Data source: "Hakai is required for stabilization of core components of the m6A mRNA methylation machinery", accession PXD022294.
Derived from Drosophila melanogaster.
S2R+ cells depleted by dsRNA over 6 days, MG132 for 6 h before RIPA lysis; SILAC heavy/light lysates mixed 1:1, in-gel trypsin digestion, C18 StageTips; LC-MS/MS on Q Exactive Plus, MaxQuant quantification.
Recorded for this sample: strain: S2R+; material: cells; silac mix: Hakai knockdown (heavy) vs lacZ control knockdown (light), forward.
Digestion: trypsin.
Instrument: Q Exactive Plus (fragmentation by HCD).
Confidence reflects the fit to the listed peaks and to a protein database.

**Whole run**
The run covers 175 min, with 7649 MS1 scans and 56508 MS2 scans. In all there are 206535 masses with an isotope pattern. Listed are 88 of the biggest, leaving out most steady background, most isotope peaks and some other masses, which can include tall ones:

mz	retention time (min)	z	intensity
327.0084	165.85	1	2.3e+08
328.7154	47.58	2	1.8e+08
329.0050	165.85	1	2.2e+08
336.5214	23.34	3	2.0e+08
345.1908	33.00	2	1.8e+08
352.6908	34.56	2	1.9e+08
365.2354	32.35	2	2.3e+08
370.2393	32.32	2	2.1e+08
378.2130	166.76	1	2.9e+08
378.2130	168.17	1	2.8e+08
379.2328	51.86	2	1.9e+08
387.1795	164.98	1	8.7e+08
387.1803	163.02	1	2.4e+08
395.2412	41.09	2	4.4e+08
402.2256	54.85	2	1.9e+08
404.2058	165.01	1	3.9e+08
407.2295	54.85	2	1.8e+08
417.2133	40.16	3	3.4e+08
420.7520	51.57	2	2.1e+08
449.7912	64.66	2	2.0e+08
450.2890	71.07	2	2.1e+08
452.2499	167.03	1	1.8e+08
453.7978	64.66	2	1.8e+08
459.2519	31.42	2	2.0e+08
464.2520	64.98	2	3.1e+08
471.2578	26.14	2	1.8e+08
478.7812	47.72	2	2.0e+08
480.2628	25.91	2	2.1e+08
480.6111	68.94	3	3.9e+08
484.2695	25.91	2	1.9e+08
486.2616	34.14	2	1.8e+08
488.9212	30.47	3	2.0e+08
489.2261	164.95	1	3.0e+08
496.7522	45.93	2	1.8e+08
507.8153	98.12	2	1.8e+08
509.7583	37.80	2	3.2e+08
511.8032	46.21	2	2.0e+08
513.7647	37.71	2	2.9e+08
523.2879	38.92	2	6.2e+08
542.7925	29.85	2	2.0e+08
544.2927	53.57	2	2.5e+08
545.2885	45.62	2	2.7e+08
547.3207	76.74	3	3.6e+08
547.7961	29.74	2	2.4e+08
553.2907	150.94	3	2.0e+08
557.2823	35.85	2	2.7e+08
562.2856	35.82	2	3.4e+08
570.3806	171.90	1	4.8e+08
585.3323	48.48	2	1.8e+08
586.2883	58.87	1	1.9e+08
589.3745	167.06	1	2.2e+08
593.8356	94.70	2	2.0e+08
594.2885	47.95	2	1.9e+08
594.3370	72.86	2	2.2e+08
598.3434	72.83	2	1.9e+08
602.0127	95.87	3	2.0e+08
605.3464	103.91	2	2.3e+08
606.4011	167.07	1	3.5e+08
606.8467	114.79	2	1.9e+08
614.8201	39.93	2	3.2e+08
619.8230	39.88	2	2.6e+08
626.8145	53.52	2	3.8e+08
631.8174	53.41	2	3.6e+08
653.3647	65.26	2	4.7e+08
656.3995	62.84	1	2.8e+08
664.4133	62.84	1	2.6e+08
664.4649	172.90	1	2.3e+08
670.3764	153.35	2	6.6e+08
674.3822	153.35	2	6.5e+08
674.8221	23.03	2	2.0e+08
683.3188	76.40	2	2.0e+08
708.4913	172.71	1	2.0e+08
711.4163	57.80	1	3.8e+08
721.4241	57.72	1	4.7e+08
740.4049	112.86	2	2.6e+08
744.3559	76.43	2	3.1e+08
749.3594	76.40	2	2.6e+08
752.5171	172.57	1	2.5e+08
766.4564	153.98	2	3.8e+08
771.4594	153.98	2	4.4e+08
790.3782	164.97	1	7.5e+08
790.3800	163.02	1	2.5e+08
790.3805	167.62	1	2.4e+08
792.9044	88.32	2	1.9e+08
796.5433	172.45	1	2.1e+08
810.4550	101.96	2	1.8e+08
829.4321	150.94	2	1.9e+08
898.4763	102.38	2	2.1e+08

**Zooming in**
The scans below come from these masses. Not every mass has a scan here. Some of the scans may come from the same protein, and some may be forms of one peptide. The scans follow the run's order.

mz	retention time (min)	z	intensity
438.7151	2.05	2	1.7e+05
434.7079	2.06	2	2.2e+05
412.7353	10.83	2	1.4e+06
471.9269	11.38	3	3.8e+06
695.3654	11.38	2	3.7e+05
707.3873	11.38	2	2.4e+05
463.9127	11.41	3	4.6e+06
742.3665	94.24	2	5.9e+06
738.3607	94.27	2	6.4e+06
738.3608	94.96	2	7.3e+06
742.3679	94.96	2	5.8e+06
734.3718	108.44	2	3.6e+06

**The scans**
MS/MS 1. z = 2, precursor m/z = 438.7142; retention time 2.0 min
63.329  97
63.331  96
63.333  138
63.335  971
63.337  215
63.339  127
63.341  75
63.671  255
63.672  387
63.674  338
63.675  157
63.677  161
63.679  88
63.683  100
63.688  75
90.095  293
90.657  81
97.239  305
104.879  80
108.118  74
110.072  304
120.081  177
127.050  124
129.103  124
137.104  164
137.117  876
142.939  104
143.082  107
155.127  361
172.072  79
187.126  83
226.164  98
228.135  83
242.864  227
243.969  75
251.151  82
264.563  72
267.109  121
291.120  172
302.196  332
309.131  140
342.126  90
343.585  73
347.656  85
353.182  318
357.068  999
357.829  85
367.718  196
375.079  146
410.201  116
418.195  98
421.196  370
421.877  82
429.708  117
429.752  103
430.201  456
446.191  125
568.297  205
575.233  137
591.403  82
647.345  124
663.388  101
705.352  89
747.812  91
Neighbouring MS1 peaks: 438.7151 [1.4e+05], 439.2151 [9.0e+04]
Peptide call: GNHHEFK[+8.0142], probability 0.99
Source protein: Vacuolar protein sorting-associated protein 26 (Vps26, Q9W552)
Peak labels: 110.072 imm H, 120.081 imm F, 137.117 y1-H2O, 155.127 y1, 172.072 b2, 291.120 b3-H2O, 302.196 y2, 309.131 b3, 353.182 y5 2+, 410.201 y6 2+, 418.195 a4, 429.708 parent-H2O 2+, 430.201 parent-NH3 2+, 446.191 b4, 568.297 y4, 575.233 b5, 705.352 y5

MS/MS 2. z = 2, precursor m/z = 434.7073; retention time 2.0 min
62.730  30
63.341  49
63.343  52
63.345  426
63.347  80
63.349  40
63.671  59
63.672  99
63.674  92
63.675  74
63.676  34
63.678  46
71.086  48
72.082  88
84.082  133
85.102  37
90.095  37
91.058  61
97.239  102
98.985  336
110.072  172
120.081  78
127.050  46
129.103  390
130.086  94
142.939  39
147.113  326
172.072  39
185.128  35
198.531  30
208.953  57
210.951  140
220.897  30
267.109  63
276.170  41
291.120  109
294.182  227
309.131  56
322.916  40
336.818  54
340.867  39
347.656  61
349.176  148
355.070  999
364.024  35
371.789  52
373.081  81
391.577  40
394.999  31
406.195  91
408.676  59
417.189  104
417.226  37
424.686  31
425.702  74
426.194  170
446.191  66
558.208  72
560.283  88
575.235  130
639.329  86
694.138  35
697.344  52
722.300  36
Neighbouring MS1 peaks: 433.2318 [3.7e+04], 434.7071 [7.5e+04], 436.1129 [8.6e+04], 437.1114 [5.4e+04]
Compared with scan 1, this peptide measures about 8.01 Da lighter. Shared peaks include that scan's b2, b3, b4 and b5. Moved by the same mass, divided by the ion's charge: scan 1's y1 to 147.113, y2 to 294.182, y4 to 560.283, y5 to 697.344, y5 2+ to 349.176.
Peptide call: GNHHEFK, probability 0.99
Source protein: Vacuolar protein sorting-associated protein 26 (Vps26, Q9W552)
Peak labels: 84.082 imm K-NH3, 110.072 imm H, 120.081 imm F, 129.103 y1-H2O, 130.086 y1-NH3, 147.113 y1, 172.072 b2, 276.170 y2-H2O, 291.120 b3-H2O, 294.182 y2, 309.131 b3, 349.176 y5 2+, 406.195 y6 2+, 425.702 parent-H2O 2+, 426.194 parent-NH3 2+, 446.191 b4, 558.208 b5-NH3, 560.283 y4, 575.235 b5, 697.344 y5, 722.300 b6

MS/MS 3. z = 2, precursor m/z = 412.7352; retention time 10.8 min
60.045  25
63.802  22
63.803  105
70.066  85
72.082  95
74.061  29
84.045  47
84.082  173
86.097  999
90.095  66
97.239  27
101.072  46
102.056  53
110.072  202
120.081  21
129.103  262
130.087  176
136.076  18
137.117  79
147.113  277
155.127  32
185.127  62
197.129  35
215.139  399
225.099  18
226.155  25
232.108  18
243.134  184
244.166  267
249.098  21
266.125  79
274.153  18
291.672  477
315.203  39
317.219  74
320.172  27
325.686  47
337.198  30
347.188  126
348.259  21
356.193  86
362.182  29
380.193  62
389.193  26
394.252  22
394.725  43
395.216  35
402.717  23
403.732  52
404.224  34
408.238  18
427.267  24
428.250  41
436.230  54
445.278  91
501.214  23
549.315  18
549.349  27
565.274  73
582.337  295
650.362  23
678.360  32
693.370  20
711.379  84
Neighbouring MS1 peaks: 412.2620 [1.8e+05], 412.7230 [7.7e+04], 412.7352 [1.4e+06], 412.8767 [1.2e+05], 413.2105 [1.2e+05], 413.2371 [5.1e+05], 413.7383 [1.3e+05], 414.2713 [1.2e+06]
Peptide call: LEHQGIK, probability 0.99
Source protein: Vacuolar protein sorting-associated protein 26 (Vps26, Q9W552)
Peak labels: 84.045 imm E-H2O, 84.082 imm K-NH3, 86.097 imm L/I, 101.072 imm Q, 102.056 imm E, 110.072 imm H, 129.103 y1-H2O, 130.087 y1-NH3, 147.113 y1, 215.139 a2, 243.134 b2, 266.125 internal-HQ, 291.672 y5 2+, 317.219 y3, 347.188 y6-H2O 2+, 356.193 y6 2+, 362.182 b3-H2O, 380.193 b3, 403.732 parent-H2O 2+, 404.224 parent-NH3 2+, 427.267 y4-H2O, 428.250 y4-NH3, 436.230 internal-HQGI, 445.278 y4, 565.274 b5, 582.337 y5, 650.362 a6, 678.360 b6, 693.370 y6-H2O, 711.379 y6

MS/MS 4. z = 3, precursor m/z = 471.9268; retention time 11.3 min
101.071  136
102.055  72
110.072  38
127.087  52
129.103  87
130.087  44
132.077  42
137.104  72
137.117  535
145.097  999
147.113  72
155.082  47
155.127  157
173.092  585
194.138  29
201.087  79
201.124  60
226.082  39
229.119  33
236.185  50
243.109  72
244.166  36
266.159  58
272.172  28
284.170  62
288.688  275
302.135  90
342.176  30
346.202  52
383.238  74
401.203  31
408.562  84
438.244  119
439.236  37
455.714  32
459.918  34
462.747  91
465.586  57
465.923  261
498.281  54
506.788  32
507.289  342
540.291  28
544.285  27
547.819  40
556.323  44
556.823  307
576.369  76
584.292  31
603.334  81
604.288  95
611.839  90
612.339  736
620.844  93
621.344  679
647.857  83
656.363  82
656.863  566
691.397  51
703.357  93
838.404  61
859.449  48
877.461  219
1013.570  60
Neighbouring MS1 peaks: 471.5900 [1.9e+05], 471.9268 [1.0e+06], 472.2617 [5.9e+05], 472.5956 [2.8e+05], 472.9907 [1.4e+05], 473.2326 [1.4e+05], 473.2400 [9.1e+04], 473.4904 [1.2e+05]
Peptide call: TAEVK[+8.0142]GEDGK[+8.0142]VEK[+8.0142], probability 0.99
Source protein: Vacuolar protein sorting-associated protein 26 (Vps26, Q9W552)
Peak labels: 102.055 imm E, 137.117 y1-H2O, 145.097 a2, 155.082 b2-H2O, 155.127 y1, 173.092 b2, 194.138 internal-K[+8.0142]G, 201.087 internal-AE, 201.124 internal-EV-CO, 229.119 internal-EV, 236.185 internal-VK[+8.0142], 266.159 y2-H2O, 284.170 y2, 288.688 y5 2+, 302.135 b3, 346.202 y6 2+, 383.238 y3, 401.203 b4, 438.244 y12 3+, 439.236 y8 2+, 465.923 parent-H2O 3+, 498.281 y9-H2O 2+, 507.289 y9 2+, 547.819 y10-H2O 2+, 556.823 y10 2+, 576.369 y5, 612.339 y11-H2O 2+, 621.344 y11 2+, 647.857 y12-H2O 2+, 656.863 y12 2+, 691.397 y6, 838.404 b8, 859.449 y8-H2O, 877.461 y8, 1013.570 y9

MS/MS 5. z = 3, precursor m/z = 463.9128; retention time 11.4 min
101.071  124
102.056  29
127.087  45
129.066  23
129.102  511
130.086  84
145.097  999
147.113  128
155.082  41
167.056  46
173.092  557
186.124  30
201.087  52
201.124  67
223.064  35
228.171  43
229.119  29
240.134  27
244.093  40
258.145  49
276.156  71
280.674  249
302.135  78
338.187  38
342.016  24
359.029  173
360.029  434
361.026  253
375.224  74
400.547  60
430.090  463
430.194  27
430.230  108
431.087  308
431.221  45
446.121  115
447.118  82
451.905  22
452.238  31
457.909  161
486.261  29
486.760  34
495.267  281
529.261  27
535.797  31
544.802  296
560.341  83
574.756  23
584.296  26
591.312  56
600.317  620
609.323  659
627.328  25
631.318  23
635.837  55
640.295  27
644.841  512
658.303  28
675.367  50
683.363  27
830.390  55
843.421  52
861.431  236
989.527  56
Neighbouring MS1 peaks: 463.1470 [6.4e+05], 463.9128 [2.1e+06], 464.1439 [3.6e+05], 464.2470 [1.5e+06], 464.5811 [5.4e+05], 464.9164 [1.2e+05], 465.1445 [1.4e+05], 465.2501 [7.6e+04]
Compared with scan 4, the neutral mass is about 24.04 Da lighter. Recurring here: that scan's b2 and b3. Moved by the same mass, divided by the ion's charge: that scan's y9 to 989.527, y9 2+ to 495.267, y10 2+ to 544.802, y11 2+ to 609.323, y12 2+ to 644.841.
Peptide call: TAEVKGEDGKVEK, probability 0.99
Source protein: Vacuolar protein sorting-associated protein 26 (Vps26, Q9W552)
Peak labels: 102.056 imm E, 129.102 y1-H2O, 130.086 y1-NH3, 145.097 a2, 147.113 y1, 155.082 b2-H2O, 173.092 b2, 186.124 internal-KG, 201.087 internal-AE, 201.124 internal-EV-CO, 228.171 internal-VK, 229.119 internal-EV, 258.145 y2-H2O, 276.156 y2, 280.674 y5 2+, 302.135 b3, 338.187 y6 2+, 375.224 y3, 430.194 internal-KGED, 430.230 y12 3+, 431.221 y8 2+, 457.909 parent-H2O 3+, 486.261 y9-H2O 2+, 486.760 y9-H2O 2+ isotope, 495.267 y9 2+, 535.797 y10-H2O 2+, 544.802 y10 2+, 560.341 y5, 600.317 y11-H2O 2+, 609.323 y11 2+, 635.837 y12-H2O 2+, 644.841 y12 2+, 675.367 y6, 830.390 b8, 843.421 y8-H2O, 861.431 y8, 989.527 y9

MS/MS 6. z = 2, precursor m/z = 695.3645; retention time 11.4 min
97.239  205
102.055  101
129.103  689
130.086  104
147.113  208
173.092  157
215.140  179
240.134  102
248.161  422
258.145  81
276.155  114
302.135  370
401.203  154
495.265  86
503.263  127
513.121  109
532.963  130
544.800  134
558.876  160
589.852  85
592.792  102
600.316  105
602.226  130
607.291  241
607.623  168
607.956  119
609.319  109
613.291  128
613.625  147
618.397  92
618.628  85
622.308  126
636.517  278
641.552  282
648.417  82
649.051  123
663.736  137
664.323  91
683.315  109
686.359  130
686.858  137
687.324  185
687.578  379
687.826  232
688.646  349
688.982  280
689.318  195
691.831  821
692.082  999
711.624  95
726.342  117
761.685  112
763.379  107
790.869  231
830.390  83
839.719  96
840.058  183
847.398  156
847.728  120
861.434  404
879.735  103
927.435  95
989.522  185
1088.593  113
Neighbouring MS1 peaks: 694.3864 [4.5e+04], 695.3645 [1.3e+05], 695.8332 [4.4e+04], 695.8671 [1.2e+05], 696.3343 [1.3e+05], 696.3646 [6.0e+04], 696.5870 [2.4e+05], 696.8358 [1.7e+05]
Same neutral mass as scan 5, at another charge and at about the same time. Recurring here: that scan's b8, y1, y2, y8, y9, y9 2+, y10 2+ and y11 2+.
Peptide call: TAEVKGEDGKVEK, probability 0.99
Source protein: Vacuolar protein sorting-associated protein 26 (Vps26, Q9W552)
Peak labels: 102.055 imm E, 129.103 y1-H2O, 130.086 y1-NH3, 147.113 y1, 173.092 b2, 258.145 y2-H2O, 276.155 y2, 302.135 b3, 401.203 b4, 495.265 y9 2+, 544.800 y10 2+, 600.316 y11-H2O 2+, 609.319 y11 2+, 622.308 b12 2+, 686.359 parent-H2O 2+, 686.858 parent-NH3 2+, 830.390 b8, 861.434 y8, 989.522 y9, 1088.593 y10

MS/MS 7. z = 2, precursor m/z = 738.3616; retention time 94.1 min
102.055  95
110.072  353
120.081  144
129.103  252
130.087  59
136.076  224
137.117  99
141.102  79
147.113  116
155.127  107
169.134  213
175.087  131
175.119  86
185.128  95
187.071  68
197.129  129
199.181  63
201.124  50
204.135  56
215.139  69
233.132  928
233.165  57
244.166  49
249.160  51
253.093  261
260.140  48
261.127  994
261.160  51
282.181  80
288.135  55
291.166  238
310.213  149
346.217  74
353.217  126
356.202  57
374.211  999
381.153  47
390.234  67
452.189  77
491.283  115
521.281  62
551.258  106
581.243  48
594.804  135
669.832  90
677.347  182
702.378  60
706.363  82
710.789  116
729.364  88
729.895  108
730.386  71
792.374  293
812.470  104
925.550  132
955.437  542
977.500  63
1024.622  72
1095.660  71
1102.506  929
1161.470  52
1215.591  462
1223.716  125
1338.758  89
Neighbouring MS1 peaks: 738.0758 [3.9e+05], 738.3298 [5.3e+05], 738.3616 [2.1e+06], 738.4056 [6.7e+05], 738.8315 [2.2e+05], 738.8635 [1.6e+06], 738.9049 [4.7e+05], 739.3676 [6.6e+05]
Peptide call: M[+15.9949]LLFYDGETVSGK, probability 0.99
Source protein: Vacuolar protein sorting-associated protein 26 (Vps26, Q9W552)
Peak labels: 102.055 imm E, 120.081 imm F, 129.103 y1-H2O, 130.087 y1-NH3, 136.076 imm Y, 147.113 y1, 187.071 internal-GE, 197.129 b2-CH4SO, 201.124 internal-TV, 204.135 y2, 233.132 a2, 233.165 internal-LF-CO, 261.127 b2, 261.160 internal-LF, 291.166 y3, 310.213 b3-CH4SO, 346.217 a3, 356.202 b3-H2O, 374.211 b3, 390.234 y4, 491.283 y5, 521.281 b4, 677.347 y7, 706.363 parent-CH4SO 2+, 792.374 y8, 955.437 y9, 1102.506 y10, 1215.591 y11

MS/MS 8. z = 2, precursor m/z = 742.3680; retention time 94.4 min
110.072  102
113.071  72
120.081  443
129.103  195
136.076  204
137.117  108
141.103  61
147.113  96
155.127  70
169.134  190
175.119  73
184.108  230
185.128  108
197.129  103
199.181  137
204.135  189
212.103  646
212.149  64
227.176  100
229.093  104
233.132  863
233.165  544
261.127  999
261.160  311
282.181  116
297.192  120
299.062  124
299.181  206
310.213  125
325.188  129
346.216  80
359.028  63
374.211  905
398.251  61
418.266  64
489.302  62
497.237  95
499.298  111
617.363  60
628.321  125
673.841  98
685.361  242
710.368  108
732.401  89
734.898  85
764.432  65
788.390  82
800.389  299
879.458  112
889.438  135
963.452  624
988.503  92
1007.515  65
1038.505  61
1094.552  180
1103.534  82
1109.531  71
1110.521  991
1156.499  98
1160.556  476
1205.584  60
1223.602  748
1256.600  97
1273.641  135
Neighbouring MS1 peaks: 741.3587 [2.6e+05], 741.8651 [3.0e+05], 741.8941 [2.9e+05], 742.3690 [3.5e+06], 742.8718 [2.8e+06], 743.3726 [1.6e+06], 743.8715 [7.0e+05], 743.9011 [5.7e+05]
Against scan 7, the neutral mass is about 8.01 Da heavier. Shared peaks include scan 7's b2 and b3. Moved by the same mass: that scan's y1 to 155.127, y2 to 212.149, y3 to 299.181, y4 to 398.251, y5 to 499.298.
Peptide call: M[+15.9949]LLFYDGETVSGK[+8.0142], probability 0.99
Source protein: Vacuolar protein sorting-associated protein 26 (Vps26, Q9W552)
Peak labels: 120.081 imm F, 136.076 imm Y, 137.117 y1-H2O, 155.127 y1, 197.129 b2-CH4SO, 199.181 internal-LL-CO, 212.149 y2, 227.176 internal-LL, 233.132 a2, 233.165 internal-LF-CO, 261.127 b2, 261.160 internal-LF, 299.181 y3, 310.213 b3-CH4SO, 346.216 a3, 374.211 b3, 398.251 y4, 499.298 y5, 685.361 y7, 710.368 parent-CH4SO 2+, 800.389 y8, 963.452 y9, 1110.521 y10, 1205.584 y11-H2O, 1223.602 y11

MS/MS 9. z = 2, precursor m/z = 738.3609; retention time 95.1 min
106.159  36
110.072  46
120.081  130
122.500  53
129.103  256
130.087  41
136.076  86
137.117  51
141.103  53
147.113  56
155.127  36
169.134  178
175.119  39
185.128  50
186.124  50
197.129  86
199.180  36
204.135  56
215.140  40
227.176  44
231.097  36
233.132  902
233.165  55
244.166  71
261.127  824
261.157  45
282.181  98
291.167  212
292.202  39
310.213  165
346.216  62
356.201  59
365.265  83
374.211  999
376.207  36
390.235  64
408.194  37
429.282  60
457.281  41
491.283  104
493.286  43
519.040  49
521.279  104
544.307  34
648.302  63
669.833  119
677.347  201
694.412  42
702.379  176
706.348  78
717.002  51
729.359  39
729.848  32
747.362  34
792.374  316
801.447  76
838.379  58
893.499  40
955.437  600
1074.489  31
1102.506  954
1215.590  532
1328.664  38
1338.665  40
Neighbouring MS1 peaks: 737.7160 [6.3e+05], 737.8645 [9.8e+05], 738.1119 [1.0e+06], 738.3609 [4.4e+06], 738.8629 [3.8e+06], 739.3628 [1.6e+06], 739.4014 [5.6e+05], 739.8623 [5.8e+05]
The same precursor as scan 7. Recurring here: that scan's y3, y4, y5, y7, y8, y9, y10 and y11.
Peptide call: M[+15.9949]LLFYDGETVSGK, probability 0.99
Source protein: Vacuolar protein sorting-associated protein 26 (Vps26, Q9W552)
Peak labels: 120.081 imm F, 129.103 y1-H2O, 130.087 y1-NH3, 136.076 imm Y, 147.113 y1, 186.124 y2-H2O, 197.129 b2-CH4SO, 199.180 internal-LL-CO, 204.135 y2, 227.176 internal-LL, 231.097 internal-ET, 233.132 a2, 261.127 b2, 291.167 y3, 310.213 b3-CH4SO, 346.216 a3, 356.201 b3-H2O, 374.211 b3, 390.235 y4, 457.281 b4-CH4SO, 491.283 y5, 493.286 a4, 521.279 b4, 677.347 y7, 729.359 parent-H2O 2+, 729.848 parent-NH3 2+, 792.374 y8, 838.379 b7-H2O, 955.437 y9, 1102.506 y10, 1215.590 y11, 1328.664 y12

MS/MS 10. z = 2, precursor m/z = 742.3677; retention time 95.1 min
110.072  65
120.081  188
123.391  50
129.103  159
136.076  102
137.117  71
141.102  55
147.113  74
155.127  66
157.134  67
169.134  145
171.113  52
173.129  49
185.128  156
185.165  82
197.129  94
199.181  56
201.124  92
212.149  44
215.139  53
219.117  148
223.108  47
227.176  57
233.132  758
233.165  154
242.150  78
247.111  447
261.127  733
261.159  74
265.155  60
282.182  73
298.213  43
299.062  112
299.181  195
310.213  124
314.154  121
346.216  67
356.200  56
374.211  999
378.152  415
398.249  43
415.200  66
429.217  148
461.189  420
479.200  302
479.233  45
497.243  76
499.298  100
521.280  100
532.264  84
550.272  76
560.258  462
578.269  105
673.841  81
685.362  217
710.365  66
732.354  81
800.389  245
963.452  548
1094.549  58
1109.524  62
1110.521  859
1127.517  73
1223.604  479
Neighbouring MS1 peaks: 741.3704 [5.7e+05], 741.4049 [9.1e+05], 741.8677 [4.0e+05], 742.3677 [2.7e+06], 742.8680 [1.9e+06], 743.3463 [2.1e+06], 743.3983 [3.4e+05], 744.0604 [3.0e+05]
Same precursor as scan 8. Shared peaks include scan 8's y3, y4, y5, y7, y8, y9, y10 and y11.
Peptide call: M[+15.9949]LLFYDGETVSGK[+8.0142], probability 0.99
Source protein: Vacuolar protein sorting-associated protein 26 (Vps26, Q9W552)
Peak labels: 120.081 imm F, 136.076 imm Y, 137.117 y1-H2O, 155.127 y1, 173.129 internal-TV-CO, 197.129 b2-CH4SO, 199.181 internal-LL-CO, 201.124 internal-TV, 212.149 y2, 227.176 internal-LL, 233.132 a2, 233.165 internal-LF-CO, 261.127 b2, 261.159 internal-LF, 299.181 y3, 310.213 b3-CH4SO, 346.216 a3, 356.200 b3-H2O, 374.211 b3, 398.249 y4, 499.298 y5, 521.280 b4, 685.362 y7, 710.365 parent-CH4SO 2+, 800.389 y8, 963.452 y9, 1110.521 y10, 1223.604 y11

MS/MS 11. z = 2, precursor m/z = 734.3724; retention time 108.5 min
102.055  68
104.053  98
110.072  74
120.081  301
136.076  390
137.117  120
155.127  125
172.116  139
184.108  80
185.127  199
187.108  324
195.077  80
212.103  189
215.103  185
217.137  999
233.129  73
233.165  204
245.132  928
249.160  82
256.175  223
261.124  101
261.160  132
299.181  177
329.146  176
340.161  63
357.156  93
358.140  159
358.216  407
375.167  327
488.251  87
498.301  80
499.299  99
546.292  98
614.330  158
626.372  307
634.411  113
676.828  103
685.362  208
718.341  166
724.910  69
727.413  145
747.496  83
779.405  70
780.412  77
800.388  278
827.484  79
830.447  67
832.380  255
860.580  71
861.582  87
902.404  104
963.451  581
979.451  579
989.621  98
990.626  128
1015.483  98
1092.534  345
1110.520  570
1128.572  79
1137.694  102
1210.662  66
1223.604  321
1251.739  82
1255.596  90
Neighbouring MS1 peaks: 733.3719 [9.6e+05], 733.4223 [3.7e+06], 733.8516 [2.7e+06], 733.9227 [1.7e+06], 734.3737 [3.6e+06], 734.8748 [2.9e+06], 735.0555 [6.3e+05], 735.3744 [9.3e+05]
Against scan 10, the neutral mass is about 15.99 Da lighter. Recurring here: that scan's y1, y3, y5, y7, y8, y9, y10 and y11. Shifted by that mass: scan 10's b2 to 245.132, b3 to 358.216.
Peptide call: MLLFYDGETVSGK[+8.0142], probability 0.99
Source protein: Vacuolar protein sorting-associated protein 26 (Vps26, Q9W552)
Peak labels: 102.055 imm E, 104.053 imm M, 120.081 imm F, 136.076 imm Y, 137.117 y1-H2O, 155.127 y1, 187.108 internal-VS, 217.137 a2, 233.165 internal-LF-CO, 245.132 b2, 261.160 internal-LF, 299.181 y3, 358.216 b3, 499.299 y5, 685.362 y7, 800.388 y8, 963.451 y9, 1110.520 y10, 1223.604 y11

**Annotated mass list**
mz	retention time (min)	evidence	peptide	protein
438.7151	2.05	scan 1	GNHHEFK[+8.0142]	Vps26
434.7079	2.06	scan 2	GNHHEFK	Vps26
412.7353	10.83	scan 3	LEHQGIK	Vps26
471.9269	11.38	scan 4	TAEVK[+8.0142]GEDGK[+8.0142]VEK[+8.0142]	Vps26
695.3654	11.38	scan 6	TAEVKGEDGKVEK	Vps26
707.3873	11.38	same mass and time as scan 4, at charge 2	TAEVK[+8.0142]GEDGK[+8.0142]VEK[+8.0142]	Vps26
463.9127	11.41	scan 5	TAEVKGEDGKVEK	Vps26
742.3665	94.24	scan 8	M[+15.9949]LLFYDGETVSGK[+8.0142]	Vps26
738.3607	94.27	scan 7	M[+15.9949]LLFYDGETVSGK	Vps26
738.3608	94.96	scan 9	M[+15.9949]LLFYDGETVSGK	Vps26
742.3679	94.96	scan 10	M[+15.9949]LLFYDGETVSGK[+8.0142]	Vps26
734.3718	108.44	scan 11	MLLFYDGETVSGK[+8.0142]	Vps26

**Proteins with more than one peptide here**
- Scans 1, 2, 3, 4, 5, 6, 7, 8, 9, 10 and 11: 4 peptides of Vacuolar protein sorting-associated protein 26 (Vps26, Q9W552). These scans cover residues 23-48, 60-66 and 80-86 of its 478 residues.